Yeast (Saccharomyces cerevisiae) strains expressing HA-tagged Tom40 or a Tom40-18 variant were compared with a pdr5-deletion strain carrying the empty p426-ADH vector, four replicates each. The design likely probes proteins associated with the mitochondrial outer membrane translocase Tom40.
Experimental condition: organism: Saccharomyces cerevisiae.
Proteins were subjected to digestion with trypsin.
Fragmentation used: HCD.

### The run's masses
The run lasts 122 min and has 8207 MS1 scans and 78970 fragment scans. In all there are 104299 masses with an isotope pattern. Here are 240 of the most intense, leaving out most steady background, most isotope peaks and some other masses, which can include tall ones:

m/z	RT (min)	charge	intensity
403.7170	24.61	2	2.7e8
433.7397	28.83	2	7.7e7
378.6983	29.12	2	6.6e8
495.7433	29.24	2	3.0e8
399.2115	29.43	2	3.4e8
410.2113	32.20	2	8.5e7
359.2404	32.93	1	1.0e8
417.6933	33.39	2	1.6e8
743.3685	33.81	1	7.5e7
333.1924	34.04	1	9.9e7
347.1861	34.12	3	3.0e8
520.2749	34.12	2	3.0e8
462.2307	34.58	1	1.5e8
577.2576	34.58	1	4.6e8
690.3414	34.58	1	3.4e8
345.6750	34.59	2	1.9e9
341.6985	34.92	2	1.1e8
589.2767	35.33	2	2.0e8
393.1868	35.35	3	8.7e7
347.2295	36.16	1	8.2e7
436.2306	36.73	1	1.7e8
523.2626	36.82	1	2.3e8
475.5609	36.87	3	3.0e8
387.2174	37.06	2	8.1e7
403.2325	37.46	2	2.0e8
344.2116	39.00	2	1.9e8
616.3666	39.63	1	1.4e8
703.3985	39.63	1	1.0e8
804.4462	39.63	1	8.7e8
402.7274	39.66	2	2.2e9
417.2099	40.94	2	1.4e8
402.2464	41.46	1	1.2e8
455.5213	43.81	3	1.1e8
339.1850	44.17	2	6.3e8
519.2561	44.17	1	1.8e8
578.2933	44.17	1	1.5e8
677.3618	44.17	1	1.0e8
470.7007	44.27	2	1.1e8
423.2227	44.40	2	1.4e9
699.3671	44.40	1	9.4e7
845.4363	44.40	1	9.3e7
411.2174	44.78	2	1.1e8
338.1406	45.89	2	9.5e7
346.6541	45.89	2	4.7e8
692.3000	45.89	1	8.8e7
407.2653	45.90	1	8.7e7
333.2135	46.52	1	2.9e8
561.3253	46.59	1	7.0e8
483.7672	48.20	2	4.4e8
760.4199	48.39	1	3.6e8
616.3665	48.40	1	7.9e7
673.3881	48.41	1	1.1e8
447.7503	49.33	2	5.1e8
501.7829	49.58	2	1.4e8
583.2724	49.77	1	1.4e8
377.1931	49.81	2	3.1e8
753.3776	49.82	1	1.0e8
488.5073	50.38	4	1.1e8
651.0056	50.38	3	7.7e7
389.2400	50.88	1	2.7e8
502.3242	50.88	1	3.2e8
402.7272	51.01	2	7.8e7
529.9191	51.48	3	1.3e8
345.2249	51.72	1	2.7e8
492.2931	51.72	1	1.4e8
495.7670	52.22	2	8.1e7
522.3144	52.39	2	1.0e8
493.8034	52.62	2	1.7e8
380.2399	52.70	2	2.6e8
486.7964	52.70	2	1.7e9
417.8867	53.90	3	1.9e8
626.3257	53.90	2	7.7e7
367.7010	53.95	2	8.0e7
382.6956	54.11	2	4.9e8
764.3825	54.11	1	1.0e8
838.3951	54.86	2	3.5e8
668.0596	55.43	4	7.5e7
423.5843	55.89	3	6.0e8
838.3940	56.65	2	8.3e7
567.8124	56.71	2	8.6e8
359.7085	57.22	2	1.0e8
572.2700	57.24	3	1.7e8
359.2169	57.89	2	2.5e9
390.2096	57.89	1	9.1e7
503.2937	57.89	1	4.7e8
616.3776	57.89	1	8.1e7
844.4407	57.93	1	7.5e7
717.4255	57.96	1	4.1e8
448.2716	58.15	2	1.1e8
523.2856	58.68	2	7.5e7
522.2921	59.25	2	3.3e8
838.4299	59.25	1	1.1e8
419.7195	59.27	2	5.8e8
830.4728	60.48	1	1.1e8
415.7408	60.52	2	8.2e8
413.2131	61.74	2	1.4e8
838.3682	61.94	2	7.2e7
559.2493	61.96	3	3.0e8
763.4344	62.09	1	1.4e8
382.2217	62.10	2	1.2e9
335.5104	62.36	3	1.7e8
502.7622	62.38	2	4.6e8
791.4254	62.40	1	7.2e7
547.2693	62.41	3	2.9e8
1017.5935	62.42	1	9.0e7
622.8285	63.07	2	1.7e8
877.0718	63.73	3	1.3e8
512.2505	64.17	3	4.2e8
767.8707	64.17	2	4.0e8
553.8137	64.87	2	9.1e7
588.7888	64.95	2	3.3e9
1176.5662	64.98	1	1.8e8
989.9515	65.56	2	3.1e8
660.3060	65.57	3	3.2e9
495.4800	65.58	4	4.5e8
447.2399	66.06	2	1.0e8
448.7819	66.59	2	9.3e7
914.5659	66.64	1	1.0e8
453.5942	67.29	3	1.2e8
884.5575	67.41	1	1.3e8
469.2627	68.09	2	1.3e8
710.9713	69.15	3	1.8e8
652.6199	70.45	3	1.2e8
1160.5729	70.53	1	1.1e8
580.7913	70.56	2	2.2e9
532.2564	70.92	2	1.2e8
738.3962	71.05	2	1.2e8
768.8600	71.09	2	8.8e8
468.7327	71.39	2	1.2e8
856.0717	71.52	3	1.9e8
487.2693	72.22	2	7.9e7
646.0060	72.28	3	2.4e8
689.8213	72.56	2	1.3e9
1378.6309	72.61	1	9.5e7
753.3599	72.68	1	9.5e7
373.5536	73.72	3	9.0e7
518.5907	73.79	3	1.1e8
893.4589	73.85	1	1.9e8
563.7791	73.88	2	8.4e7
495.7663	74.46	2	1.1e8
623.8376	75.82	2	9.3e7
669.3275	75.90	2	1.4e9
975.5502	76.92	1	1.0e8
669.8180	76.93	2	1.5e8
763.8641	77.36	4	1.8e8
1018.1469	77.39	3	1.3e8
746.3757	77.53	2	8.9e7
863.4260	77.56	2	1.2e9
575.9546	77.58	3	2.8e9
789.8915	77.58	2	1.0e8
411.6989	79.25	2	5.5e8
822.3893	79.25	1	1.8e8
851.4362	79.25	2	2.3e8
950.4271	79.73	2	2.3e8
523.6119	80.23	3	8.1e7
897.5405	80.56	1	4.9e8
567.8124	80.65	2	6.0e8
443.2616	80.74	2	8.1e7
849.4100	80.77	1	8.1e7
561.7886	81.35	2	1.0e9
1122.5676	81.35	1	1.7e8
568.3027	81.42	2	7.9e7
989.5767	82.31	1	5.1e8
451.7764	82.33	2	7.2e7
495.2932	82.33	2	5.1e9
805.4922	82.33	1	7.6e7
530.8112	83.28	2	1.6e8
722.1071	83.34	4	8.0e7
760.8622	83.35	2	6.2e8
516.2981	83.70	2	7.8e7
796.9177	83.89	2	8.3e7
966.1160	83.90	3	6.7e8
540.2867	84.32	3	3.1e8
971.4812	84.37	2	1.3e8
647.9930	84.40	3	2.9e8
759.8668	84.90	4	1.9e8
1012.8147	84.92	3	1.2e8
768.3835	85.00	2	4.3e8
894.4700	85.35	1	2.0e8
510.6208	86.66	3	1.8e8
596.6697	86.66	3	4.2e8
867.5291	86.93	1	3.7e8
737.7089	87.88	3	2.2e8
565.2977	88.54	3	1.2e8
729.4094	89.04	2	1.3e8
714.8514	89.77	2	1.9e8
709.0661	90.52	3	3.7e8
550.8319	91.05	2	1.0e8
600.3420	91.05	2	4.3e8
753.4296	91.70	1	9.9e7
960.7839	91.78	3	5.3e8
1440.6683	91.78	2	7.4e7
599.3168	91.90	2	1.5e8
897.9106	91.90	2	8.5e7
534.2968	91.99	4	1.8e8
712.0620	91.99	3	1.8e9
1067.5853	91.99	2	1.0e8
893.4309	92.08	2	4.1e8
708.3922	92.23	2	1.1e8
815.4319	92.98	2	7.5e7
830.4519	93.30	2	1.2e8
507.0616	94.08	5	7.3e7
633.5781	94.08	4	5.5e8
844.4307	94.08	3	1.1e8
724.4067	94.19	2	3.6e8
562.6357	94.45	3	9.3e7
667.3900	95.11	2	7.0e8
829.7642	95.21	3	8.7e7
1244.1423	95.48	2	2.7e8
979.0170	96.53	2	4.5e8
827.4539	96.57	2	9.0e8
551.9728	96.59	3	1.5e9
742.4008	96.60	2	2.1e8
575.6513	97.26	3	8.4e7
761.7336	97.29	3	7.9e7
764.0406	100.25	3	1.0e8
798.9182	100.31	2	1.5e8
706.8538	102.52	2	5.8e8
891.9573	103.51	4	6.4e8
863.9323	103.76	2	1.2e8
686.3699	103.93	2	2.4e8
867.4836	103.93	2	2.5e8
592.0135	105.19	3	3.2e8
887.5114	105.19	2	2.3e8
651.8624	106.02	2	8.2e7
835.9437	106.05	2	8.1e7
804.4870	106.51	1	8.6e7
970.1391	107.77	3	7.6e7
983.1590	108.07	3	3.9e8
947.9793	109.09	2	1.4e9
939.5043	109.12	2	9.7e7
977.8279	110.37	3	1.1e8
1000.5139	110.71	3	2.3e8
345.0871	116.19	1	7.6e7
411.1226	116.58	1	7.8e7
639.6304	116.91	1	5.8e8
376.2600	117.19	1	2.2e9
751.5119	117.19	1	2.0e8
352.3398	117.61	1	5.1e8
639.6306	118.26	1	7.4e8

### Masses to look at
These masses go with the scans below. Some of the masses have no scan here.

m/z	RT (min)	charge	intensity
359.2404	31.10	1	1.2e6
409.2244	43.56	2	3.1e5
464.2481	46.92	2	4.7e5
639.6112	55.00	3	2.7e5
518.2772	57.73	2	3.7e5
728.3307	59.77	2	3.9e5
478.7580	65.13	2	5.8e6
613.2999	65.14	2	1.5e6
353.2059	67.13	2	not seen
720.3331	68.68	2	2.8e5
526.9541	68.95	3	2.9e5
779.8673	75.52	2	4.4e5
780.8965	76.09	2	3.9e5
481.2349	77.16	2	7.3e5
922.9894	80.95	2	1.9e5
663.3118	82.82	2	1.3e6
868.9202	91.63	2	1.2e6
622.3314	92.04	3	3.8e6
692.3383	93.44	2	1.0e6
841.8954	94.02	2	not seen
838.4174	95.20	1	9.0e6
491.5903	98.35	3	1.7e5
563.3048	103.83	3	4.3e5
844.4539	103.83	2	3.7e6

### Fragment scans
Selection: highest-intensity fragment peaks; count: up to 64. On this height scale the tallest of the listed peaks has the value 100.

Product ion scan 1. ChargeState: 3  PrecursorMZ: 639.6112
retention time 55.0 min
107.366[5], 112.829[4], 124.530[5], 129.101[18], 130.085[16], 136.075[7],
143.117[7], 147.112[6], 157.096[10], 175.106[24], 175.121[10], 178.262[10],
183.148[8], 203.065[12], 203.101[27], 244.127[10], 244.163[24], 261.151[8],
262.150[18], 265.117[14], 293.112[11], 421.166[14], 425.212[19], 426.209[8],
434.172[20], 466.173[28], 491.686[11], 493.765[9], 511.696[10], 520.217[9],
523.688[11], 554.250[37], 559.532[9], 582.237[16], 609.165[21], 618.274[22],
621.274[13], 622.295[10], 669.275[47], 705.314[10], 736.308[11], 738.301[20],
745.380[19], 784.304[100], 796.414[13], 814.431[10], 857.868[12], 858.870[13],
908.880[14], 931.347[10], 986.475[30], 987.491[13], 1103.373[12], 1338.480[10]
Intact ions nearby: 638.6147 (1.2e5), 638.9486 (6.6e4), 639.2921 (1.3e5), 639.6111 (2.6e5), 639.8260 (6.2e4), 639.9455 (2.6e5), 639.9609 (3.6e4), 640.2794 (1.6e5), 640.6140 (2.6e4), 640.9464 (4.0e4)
Fragment ions:
| m/z | ion |
|---|---|
| 175.121 | y1 |
| 262.150 | y2 |
| 425.212 | y3 |
| 554.250 | y4 |
| 669.275 | y5 |
| 784.304 | y6 |
| 931.347 | y7 |
| 466.173 | y7(2+) |
| 523.688 | y8(2+) |
| 1103.373 | y9 |
| 736.308 | y13(2+) |
| 857.868 | y15(2+) |
| 203.101 | b2 |
| 814.431 | b8 |
| 986.475 | b10 |
| 434.172 | y7-64(2+) |
| 491.686 | y8-64(2+) |
| 796.414 | b8-18 |
| 738.301 | b14-17(2+) |
| 175.106 | a2 |
| 618.274 | prec-64(3+) |
| 244.127 | internal DK |
| 265.117 | internal EY-28 |
| 293.112 | internal EY |
| 136.075 | immonium Y |
Call: TTDKPLSAGDM[Oxidation]N[Deamidated]DEYSR (high, 99%)

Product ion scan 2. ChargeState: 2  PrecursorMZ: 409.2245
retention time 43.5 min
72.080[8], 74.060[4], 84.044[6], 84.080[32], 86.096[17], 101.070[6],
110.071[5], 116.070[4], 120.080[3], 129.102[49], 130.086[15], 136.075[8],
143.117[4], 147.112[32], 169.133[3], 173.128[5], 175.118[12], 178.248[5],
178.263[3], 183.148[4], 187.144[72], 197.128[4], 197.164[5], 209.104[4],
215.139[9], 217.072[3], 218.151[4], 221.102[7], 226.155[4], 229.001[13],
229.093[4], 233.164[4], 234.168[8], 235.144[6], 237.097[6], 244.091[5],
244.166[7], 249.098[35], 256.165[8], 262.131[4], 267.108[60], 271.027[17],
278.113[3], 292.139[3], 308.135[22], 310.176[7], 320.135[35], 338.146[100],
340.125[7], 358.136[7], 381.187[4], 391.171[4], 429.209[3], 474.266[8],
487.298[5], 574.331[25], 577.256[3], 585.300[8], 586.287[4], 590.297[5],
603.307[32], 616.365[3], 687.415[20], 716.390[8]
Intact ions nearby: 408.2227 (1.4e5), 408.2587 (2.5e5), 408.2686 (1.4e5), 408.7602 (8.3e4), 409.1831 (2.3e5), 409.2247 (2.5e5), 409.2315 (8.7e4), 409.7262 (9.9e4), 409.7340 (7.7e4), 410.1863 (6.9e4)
Fragment ions:
| m/z | ion |
|---|---|
| 147.112 | y1 |
| 474.266 | y4 |
| 603.307 | y5 |
| 716.390 | y6 |
| 215.139 | b2 |
| 129.102 | y1-18 |
| 130.086 | y1-17 |
| 585.300 | y5-18 |
| 586.287 | y5-17 |
| 197.128 | b2-18 |
| 74.060 | a1 |
| 187.144 | a2 |
| 340.125 | internal ENN-18 |
| 358.136 | internal ENN |
| 72.080 | immonium V |
| 84.044 | immonium E-18 |
| 84.080 | immonium K-17 |
| 86.096 | immonium L/I |
Call: TLENNVK (medium, 70%)

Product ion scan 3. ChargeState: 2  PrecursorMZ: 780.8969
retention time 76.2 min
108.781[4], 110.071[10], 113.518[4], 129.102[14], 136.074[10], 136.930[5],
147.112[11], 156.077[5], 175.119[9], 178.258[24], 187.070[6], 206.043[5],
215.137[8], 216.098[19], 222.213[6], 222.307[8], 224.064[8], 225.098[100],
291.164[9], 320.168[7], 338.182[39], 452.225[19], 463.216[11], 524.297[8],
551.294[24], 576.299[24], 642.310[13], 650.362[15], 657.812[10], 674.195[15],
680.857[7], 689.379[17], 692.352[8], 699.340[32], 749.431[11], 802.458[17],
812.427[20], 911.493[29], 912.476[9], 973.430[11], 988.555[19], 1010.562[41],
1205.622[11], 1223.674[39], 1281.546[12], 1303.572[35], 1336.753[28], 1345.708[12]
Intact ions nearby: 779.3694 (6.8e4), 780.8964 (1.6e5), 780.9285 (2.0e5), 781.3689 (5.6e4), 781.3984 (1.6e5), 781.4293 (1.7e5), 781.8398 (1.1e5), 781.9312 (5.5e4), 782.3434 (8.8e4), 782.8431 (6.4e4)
Fragment ions:
| m/z | ion |
|---|---|
| 147.112 | y1 |
| 463.216 | y4 |
| 576.299 | y5 |
| 689.379 | y6 |
| 802.458 | y7 |
| 988.555 | y9 |
| 1345.708 | y12 |
| 216.098 | b2 |
| 129.102 | y1-18 |
Call: SQNDQSVLILNDSK (high, 99%)

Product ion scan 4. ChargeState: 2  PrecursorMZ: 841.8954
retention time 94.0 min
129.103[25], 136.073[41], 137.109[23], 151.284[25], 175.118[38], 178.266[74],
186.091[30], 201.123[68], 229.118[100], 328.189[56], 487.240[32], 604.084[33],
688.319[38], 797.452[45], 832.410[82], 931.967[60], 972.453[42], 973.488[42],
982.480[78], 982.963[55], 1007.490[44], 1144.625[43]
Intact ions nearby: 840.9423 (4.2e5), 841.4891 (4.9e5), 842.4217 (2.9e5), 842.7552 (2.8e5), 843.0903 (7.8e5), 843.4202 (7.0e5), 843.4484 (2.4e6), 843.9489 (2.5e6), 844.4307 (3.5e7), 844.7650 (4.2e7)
Fragment ions: nothing assigned
Call: unknown

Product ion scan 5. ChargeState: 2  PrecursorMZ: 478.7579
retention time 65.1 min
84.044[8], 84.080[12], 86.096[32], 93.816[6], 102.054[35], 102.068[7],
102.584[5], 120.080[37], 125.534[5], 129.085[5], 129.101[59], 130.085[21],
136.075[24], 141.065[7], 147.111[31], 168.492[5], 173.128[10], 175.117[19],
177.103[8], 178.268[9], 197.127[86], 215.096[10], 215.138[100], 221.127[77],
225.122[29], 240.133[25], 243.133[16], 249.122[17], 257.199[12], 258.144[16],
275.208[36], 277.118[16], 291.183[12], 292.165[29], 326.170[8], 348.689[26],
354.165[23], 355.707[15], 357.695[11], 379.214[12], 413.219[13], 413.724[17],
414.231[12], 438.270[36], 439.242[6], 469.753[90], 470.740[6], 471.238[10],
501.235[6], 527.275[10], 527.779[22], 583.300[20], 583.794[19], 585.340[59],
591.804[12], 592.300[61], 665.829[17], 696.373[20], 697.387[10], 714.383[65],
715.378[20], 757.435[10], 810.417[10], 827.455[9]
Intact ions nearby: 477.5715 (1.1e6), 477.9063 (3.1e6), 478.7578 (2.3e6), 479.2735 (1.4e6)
Fragment ions:
| m/z | ion |
|---|---|
| 147.111 | y1 |
| 275.208 | y2 |
| 438.270 | y3 |
| 585.340 | y4 |
| 714.383 | y5 |
| 357.695 | y5(2+) |
| 827.455 | y6 |
| 414.231 | y6(2+) |
| 243.133 | b2 |
| 810.417 | b6 |
| 129.101 | y1-18 |
| 130.085 | y1-17 |
| 257.199 | y2-18 |
| 696.373 | y5-18 |
| 348.689 | y5-18(2+) |
| 225.122 | b2-18 |
| 354.165 | b3-18 |
| 501.235 | b4-18 |
| 102.054 | a1 |
| 215.138 | a2 |
| 469.753 | prec-18(2+) |
| 249.122 | internal EF-28 |
| 277.118 | internal EF |
| 292.165 | internal YK |
| 84.044 | immonium E-18 |
| 84.080 | immonium K-17 |
| 86.096 | immonium L/I |
| 120.080 | immonium F |
| 136.075 | immonium Y |
Call: ELEFYKK (high, 99%)

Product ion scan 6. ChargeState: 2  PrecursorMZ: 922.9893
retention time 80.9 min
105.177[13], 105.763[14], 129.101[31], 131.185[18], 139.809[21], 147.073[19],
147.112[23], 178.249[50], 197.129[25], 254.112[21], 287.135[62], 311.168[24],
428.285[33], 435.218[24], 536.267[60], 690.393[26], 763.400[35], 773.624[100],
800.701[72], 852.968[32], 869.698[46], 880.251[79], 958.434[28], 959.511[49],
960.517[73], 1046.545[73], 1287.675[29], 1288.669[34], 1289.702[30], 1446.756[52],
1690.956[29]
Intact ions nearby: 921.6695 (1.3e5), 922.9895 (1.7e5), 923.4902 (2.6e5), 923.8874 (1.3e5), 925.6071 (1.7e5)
Fragment ions:
| m/z | ion |
|---|---|
| 147.112 | y1 |
| 435.218 | y4 |
| 536.267 | y5 |
| 763.400 | y7 |
| 959.511 | y9 |
| 1046.545 | y10 |
| 1287.675 | y12 |
| 287.135 | b3 |
| 129.101 | y1-18 |
| 311.168 | internal PVN |
| 1288.669 | y12 M+1 |
Call: TGQLSALQSPVNITSSNK (fairly high, 90%)

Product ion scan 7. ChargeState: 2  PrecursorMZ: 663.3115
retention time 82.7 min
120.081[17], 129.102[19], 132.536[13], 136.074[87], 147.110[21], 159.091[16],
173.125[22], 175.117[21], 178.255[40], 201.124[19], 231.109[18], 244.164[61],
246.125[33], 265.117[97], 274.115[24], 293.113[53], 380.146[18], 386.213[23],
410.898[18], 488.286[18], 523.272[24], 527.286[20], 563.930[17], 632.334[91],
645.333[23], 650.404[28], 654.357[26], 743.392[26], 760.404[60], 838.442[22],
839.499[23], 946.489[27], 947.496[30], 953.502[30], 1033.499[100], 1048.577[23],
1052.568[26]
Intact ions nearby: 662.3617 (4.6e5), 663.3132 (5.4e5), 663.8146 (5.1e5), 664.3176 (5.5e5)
Fragment ions:
| m/z | ion |
|---|---|
| 147.110 | y1 |
| 244.164 | y2 |
| 488.286 | y4 |
| 632.334 | y6 |
| 760.404 | y7 |
| 946.489 | y8 |
| 1033.499 | y9 |
| 293.113 | b2 |
| 380.146 | b3 |
| 129.102 | y1-18 |
| 265.117 | a2 |
| 120.081 | immonium F |
| 136.074 | immonium Y |
| 159.091 | immonium W |
| 947.496 | y8 M+1 |
Call: YESWQGSPFPK (high, 99%)

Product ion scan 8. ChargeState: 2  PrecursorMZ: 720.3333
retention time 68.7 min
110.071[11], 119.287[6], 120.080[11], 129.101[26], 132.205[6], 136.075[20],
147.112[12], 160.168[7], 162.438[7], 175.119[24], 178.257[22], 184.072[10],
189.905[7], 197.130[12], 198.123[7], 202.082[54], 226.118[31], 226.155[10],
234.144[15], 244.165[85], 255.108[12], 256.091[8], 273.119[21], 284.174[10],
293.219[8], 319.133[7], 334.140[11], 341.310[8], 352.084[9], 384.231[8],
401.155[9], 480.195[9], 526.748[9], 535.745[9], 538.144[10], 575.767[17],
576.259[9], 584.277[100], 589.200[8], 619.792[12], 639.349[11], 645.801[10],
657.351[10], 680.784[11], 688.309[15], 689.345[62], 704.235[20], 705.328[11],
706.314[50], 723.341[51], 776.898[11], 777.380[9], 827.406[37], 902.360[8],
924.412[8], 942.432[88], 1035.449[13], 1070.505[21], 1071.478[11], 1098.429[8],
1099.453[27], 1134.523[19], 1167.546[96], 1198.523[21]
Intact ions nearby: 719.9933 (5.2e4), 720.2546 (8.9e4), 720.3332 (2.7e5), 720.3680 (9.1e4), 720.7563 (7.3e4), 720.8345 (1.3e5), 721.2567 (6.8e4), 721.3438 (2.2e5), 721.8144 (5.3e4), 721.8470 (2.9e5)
Fragment ions:
| m/z | ion |
|---|---|
| 175.119 | y1 |
| 639.349 | y5 |
| 827.406 | y7 |
| 942.432 | y8 |
| 1070.505 | y9 |
| 535.745 | y9(2+) |
| 1167.546 | y10 |
| 584.277 | y10(2+) |
| 619.792 | y11(2+) |
| 202.082 | b2 |
| 273.119 | b3 |
| 924.412 | y8-18 |
| 526.748 | y9-18(2+) |
| 575.767 | y10-17(2+) |
| 184.072 | b2-18 |
| 255.108 | b3-18 |
| 256.091 | b3-17 |
| 198.123 | internal PQ-28 |
| 226.118 | internal PQ |
| 136.075 | immonium Y |
Call: NSAPQN[Deamidated]GMSYTIR (high, 99%)

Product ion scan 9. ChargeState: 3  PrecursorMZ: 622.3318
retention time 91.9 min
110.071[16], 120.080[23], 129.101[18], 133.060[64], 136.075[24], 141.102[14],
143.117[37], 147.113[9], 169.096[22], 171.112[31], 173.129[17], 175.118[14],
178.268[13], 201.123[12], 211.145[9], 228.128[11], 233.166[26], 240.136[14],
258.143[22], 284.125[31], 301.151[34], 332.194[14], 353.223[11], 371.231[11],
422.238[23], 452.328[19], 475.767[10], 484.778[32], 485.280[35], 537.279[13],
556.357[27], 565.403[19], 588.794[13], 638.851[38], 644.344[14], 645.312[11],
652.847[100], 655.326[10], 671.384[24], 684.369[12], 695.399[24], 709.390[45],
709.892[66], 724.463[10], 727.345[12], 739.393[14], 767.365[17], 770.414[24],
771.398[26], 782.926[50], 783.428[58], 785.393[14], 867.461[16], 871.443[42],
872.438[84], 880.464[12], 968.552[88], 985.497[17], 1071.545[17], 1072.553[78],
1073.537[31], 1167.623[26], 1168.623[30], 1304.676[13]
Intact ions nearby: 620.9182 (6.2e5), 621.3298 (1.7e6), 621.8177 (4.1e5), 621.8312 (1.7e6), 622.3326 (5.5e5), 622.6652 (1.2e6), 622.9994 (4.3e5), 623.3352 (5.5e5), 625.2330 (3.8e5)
Fragment ions:
| m/z | ion |
|---|---|
| 133.060 | y1 |
| 301.151 | y3 |
| 452.328 | b4 |
| 565.403 | b5 |
| 1167.623 | b11 |
| 1304.676 | b12 |
| 652.847 | b12(2+) |
| 709.390 | b13(2+) |
| 782.926 | b14(2+) |
| 284.125 | y3-17 |
| 644.344 | b12-17(2+) |
| 110.071 | immonium H |
| 120.080 | immonium F |
| 709.892 | b13(2+) M+1 |
| 783.428 | b14(2+) M+1 |
| 1168.623 | b11 M+1 |
Call: KPILISAAEEDHIFPAN (fairly high, 90%)

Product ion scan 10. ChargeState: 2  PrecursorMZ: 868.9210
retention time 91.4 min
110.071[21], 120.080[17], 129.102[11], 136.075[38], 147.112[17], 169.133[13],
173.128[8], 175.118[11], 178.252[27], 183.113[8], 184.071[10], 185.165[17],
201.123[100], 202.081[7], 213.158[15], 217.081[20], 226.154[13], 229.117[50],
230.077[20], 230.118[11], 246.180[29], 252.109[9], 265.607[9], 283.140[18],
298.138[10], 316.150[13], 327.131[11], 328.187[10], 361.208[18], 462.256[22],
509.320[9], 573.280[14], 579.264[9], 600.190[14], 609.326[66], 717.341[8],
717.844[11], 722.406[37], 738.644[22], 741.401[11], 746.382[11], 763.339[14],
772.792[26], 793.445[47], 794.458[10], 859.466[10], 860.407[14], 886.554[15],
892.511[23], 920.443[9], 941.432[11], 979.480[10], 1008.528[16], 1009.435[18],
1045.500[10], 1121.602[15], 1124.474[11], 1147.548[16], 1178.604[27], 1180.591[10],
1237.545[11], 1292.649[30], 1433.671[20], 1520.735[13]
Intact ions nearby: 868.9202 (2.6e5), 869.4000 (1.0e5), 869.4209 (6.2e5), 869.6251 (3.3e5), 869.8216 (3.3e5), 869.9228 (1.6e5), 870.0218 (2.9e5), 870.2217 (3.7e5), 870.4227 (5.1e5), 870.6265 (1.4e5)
Fragment ions:
| m/z | ion |
|---|---|
| 147.112 | y1 |
| 246.180 | y2 |
| 361.208 | y3 |
| 462.256 | y4 |
| 609.326 | y5 |
| 722.406 | y6 |
| 793.445 | y7 |
| 892.511 | y8 |
| 1121.602 | y10 |
| 1178.604 | y11 |
| 1292.649 | y12 |
| 229.117 | b2 |
| 316.150 | b3 |
| 129.102 | y1-18 |
| 298.138 | b3-18 |
| 201.123 | a2 |
| 860.407 | prec-17(2+) |
| 202.081 | internal ND-28 |
| 217.081 | internal SE |
| 230.077 | internal ND |
| 120.080 | immonium F |
Call: DISENGNDVAIFTDVK (high, 99%)

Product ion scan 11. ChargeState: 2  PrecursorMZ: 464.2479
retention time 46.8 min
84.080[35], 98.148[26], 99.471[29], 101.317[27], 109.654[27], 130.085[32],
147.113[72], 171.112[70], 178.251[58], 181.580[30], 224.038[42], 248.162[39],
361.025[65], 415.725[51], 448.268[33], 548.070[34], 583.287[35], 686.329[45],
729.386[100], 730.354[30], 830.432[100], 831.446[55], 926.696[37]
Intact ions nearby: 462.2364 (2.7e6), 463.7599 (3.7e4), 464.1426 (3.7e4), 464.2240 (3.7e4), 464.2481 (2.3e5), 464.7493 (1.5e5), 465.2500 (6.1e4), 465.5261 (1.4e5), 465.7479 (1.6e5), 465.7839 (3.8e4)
Fragment ions: nothing assigned
Call: no peptide assigned

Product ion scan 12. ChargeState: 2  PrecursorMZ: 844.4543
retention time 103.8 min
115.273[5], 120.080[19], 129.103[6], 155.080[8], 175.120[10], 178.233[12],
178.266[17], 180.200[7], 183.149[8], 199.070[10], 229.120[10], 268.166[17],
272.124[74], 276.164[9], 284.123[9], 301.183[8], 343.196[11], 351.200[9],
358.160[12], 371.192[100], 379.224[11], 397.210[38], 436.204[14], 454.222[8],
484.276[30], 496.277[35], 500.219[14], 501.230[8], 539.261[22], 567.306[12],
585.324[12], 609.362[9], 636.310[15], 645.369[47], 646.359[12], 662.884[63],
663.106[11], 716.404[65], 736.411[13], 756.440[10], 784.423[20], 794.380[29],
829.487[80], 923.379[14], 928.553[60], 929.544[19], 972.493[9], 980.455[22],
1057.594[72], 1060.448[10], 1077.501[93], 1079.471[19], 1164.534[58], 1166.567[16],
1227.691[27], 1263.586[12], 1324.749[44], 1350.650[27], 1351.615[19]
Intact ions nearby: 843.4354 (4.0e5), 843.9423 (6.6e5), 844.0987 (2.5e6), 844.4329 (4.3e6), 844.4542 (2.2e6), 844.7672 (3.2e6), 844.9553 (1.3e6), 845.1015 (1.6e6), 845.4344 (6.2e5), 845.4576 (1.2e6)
Fragment ions:
| m/z | ion |
|---|---|
| 175.120 | y1 |
| 276.164 | y2 |
| 645.369 | y6 |
| 716.404 | y7 |
| 829.487 | y8 |
| 928.553 | y9 |
| 1057.594 | y10 |
| 1227.691 | y12 |
| 1324.749 | y13 |
| 662.884 | y13(2+) |
| 736.411 | y14(2+) |
| 972.493 | b9 |
| 199.070 | b2-18 |
| 500.219 | b5-18 |
| 268.166 | internal PGL |
| 496.277 | internal PGLEV |
| 609.362 | internal PGLEVI |
| 120.080 | immonium F |
Call: ESFPGLEVIAGNVVTR (high, 99%)

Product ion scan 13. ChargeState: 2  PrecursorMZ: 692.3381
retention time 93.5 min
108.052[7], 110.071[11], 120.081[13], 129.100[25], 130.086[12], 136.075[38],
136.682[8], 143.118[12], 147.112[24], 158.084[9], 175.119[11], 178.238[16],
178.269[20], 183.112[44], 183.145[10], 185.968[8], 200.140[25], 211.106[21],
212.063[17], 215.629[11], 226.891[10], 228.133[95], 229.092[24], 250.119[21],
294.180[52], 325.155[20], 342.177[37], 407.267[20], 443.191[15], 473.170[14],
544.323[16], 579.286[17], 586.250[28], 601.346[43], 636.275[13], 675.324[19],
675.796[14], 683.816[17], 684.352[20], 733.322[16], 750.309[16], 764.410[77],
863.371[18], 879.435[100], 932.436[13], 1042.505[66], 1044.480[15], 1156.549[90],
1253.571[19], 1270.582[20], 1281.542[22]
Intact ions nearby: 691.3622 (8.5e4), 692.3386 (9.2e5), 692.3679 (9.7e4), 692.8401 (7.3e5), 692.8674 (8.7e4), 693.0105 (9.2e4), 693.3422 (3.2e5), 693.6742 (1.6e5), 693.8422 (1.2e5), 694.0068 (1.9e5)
Fragment ions:
| m/z | ion |
|---|---|
| 147.112 | y1 |
| 294.180 | y2 |
| 407.267 | y3 |
| 544.323 | y4 |
| 601.346 | y5 |
| 764.410 | y6 |
| 879.435 | y7 |
| 1042.505 | y8 |
| 1156.549 | y9 |
| 1270.582 | y10 |
| 228.133 | b2 |
| 342.177 | b3 |
| 129.100 | y1-18 |
| 130.086 | y1-17 |
| 1253.571 | y10-17 |
| 211.106 | b2-17 |
| 325.155 | b3-17 |
| 200.140 | a2 |
| 683.816 | prec-17(2+) |
| 229.092 | internal NN |
| 110.071 | immonium H |
| 120.081 | immonium F |
| 136.075 | immonium Y |
Call: LNNYDYGHLFK (high, 99%)

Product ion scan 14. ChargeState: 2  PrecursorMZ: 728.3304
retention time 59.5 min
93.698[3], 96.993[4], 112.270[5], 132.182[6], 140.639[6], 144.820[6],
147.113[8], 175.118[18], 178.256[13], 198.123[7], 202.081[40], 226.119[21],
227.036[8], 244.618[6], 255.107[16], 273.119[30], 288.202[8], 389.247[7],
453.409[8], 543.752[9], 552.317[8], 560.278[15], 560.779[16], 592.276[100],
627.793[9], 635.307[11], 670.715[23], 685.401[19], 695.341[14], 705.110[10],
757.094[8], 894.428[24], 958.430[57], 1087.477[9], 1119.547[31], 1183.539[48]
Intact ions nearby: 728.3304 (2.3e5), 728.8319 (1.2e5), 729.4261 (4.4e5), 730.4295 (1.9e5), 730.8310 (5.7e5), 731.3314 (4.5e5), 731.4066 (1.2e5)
Against scan 8, the neutral mass is about 15.99 Da heavier. Recurring here: that scan's b2, b3 and y1. Moved by the same mass, divided by the ion's charge: that scan's y8 to 958.430, y9(2+) to 543.752, y10 to 1183.539, y10(2+) to 592.276, y11(2+) to 627.793.
Fragment ions:
| m/z | ion |
|---|---|
| 175.118 | y1 |
| 288.202 | y2 |
| 389.247 | y3 |
| 552.317 | y4 |
| 958.430 | y8 |
| 543.752 | y9(2+) |
| 1183.539 | y10 |
| 592.276 | y10(2+) |
| 627.793 | y11(2+) |
| 202.081 | b2 |
| 273.119 | b3 |
| 894.428 | y8-64 |
| 1119.547 | y10-64 |
| 560.278 | y10-64(2+) |
| 255.107 | b3-18 |
| 198.123 | internal PQ-28 |
| 226.119 | internal PQ |
| 560.779 | y10-64(2+) M+1 |
Call: NSAPQN[Deamidated]GM[Oxidation]SYTIR (fairly high, 90%)

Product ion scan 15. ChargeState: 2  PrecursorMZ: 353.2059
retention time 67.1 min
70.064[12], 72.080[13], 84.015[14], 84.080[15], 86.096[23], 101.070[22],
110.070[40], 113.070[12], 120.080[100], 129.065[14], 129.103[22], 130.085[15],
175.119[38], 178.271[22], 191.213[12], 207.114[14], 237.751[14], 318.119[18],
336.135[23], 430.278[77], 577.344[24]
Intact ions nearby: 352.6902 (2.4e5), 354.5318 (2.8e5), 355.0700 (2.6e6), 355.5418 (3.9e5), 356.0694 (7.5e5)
Fragment ions:
| m/z | ion |
|---|---|
| 175.119 | y1 |
| 430.278 | y4 |
| 577.344 | y5 |
| 129.065 | b2 |
| 101.070 | a2 |
| 72.080 | immonium V |
| 120.080 | immonium F |
Call: GAFGVVR (fairly high, 85%)

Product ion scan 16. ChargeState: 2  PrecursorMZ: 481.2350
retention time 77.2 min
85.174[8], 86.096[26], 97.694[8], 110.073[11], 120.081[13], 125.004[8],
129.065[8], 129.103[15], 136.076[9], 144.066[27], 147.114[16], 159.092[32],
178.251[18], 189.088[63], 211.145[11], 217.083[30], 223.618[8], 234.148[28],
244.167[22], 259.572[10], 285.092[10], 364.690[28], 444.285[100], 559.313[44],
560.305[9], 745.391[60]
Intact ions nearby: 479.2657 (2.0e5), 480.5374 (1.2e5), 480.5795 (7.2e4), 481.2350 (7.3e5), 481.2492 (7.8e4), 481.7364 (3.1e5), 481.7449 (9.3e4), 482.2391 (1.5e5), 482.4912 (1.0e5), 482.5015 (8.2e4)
Fragment ions:
| m/z | ion |
|---|---|
| 147.114 | y1 |
| 234.148 | y2 |
| 444.285 | y4 |
| 559.313 | y5 |
| 745.391 | y6 |
| 217.083 | b2 |
| 129.103 | y1-18 |
| 364.690 | y6-17(2+) |
| 189.088 | a2 |
| 211.145 | internal PI |
| 86.096 | immonium L/I |
| 159.092 | immonium W |
Call: DTWDPISK (high, 99%)

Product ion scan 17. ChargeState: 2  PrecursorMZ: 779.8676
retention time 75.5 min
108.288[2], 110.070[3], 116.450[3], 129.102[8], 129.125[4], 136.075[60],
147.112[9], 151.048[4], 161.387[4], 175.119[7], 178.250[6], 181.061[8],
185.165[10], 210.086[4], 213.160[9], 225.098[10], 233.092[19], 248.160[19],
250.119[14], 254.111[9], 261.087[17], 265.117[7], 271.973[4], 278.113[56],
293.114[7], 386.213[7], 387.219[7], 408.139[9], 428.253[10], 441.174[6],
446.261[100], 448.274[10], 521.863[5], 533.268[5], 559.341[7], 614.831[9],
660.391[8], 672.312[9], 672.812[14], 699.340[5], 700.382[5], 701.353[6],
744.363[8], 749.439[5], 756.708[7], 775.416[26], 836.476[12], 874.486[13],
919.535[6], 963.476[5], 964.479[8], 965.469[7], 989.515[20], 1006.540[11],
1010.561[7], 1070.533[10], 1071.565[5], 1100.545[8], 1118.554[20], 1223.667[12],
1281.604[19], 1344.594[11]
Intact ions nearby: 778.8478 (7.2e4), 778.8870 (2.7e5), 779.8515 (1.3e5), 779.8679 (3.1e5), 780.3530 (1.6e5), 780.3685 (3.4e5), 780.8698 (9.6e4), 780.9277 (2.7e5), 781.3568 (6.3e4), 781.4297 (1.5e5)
Fragment ions:
| m/z | ion |
|---|---|
| 147.112 | y1 |
| 248.160 | y2 |
| 446.261 | y4 |
| 559.341 | y5 |
| 660.391 | y6 |
| 775.416 | y7 |
| 874.486 | y8 |
| 989.515 | y9 |
| 1118.554 | y10 |
| 1281.604 | y11 |
| 278.113 | b2 |
| 441.174 | b3 |
| 129.102 | y1-18 |
| 428.253 | y4-18 |
| 1100.545 | y10-18 |
| 261.087 | b2-17 |
| 250.119 | a2 |
| 265.117 | internal YE-28 |
| 293.114 | internal YE |
| 408.139 | internal YED |
| 136.075 | immonium Y |
Call: YNYEDVDTIPTTK (high, 99%)

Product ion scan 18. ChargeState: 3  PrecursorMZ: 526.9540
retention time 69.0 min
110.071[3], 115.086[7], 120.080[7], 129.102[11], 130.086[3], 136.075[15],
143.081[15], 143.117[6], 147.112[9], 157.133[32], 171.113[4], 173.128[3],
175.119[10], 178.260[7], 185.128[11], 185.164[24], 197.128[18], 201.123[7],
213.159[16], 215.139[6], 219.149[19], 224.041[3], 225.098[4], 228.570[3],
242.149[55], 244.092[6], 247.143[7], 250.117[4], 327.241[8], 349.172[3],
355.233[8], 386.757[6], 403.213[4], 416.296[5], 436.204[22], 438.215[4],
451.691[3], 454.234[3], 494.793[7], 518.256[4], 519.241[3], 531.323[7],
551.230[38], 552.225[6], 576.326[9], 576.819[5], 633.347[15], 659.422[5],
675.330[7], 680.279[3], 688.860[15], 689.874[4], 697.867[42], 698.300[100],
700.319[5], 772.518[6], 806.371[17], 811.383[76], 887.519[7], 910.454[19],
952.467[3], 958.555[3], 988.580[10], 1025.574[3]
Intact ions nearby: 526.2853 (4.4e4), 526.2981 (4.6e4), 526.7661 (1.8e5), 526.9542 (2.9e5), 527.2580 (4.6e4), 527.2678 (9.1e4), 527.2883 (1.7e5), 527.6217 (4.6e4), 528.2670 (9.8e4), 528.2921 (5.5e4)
Fragment ions:
| m/z | ion |
|---|---|
| 175.119 | y1 |
| 416.296 | y3 |
| 531.323 | y4 |
| 659.422 | y5 |
| 386.757 | y6(2+) |
| 887.519 | y7 |
| 988.580 | y8 |
| 494.793 | y8(2+) |
| 576.326 | y9(2+) |
| 633.347 | y10(2+) |
| 697.867 | y11(2+) |
| 185.128 | b2 |
| 688.860 | y11-18(2+) |
| 157.133 | a2 |
| 136.075 | immonium Y |
Call: ALENYTDIKDIKR (high, 99%)

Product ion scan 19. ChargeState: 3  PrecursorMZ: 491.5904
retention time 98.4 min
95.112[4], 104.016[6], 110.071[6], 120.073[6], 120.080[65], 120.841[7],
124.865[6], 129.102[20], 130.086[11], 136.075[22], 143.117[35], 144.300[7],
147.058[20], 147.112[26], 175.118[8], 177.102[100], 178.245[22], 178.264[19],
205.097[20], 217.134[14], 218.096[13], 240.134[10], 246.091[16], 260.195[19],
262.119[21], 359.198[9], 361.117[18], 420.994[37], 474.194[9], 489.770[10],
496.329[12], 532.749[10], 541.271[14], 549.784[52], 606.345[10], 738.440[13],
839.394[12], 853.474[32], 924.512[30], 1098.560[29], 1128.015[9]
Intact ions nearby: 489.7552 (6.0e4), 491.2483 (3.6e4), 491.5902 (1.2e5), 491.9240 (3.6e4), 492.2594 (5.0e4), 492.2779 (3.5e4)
Fragment ions:
| m/z | ion |
|---|---|
| 147.112 | y1 |
| 260.195 | y2 |
| 496.329 | y4 |
| 738.440 | y6 |
| 853.474 | y7 |
| 924.512 | y8 |
| 1098.560 | y9 |
| 549.784 | y9(2+) |
| 205.097 | b2 |
| 262.119 | b3 |
| 129.102 | y1-18 |
| 130.086 | y1-17 |
| 541.271 | y9-17(2+) |
| 177.102 | a2 |
| 218.096 | internal C[+71.0371]A-28 |
| 246.091 | internal C[+71.0371]A |
| 361.117 | internal C[+71.0371]AD |
| 110.071 | immonium H |
| 120.080 | immonium F |
Call: GFGIC[+71.0371]ADLEHVLK (fairly high, 90%)

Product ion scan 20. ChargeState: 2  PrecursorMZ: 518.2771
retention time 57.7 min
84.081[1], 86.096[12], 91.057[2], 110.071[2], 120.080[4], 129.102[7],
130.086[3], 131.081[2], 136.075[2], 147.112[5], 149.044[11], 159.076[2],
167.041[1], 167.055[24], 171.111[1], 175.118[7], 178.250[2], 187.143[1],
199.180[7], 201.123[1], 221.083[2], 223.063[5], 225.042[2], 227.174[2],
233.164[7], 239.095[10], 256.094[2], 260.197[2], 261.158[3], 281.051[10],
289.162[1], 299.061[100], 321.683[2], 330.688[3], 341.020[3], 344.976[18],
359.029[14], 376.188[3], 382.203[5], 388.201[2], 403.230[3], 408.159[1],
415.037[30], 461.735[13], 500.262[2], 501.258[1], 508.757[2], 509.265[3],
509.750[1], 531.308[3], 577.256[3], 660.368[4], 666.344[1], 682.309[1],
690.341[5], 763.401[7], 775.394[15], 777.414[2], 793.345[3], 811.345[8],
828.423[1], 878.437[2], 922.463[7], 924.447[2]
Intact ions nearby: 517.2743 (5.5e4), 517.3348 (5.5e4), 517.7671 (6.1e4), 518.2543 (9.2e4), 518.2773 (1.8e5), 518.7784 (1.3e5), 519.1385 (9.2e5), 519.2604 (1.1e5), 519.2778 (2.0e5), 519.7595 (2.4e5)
Fragment ions:
| m/z | ion |
|---|---|
| 175.118 | y1 |
| 403.230 | y3 |
| 660.368 | y5 |
| 330.688 | y5(2+) |
| 775.394 | y6 |
| 388.201 | y6(2+) |
| 922.463 | y7 |
| 461.735 | y7(2+) |
| 261.158 | b2 |
| 376.188 | b3 |
| 321.683 | y5-18(2+) |
| 233.164 | a2 |
| 84.081 | immonium K-17 |
| 86.096 | immonium L/I |
| 120.080 | immonium F |
Call: IFDEKVER (fairly high, 90%)

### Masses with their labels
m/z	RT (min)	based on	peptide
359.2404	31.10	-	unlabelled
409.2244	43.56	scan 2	TLENNVK (uncertain)
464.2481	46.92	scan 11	unlabelled
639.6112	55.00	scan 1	TTDKPLSAGDM[Oxidation]N[Deamidated]DEYSR
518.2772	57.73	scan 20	IFDEKVER
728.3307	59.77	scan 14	NSAPQN[Deamidated]GM[Oxidation]SYTIR
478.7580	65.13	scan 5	ELEFYKK
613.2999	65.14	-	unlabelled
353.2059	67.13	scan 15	GAFGVVR
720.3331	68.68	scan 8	NSAPQN[Deamidated]GMSYTIR
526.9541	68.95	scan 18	ALENYTDIKDIKR
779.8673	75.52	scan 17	YNYEDVDTIPTTK
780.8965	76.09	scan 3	SQNDQSVLILNDSK
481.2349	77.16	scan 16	DTWDPISK
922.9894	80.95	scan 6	TGQLSALQSPVNITSSNK
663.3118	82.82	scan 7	YESWQGSPFPK
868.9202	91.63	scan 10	DISENGNDVAIFTDVK
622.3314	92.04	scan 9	KPILISAAEEDHIFPAN
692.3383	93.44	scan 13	LNNYDYGHLFK
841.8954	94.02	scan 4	unlabelled
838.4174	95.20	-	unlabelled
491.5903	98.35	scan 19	GFGIC[+71.0371]ADLEHVLK
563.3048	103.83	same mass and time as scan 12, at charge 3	ESFPGLEVIAGNVVTR
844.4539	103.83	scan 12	ESFPGLEVIAGNVVTR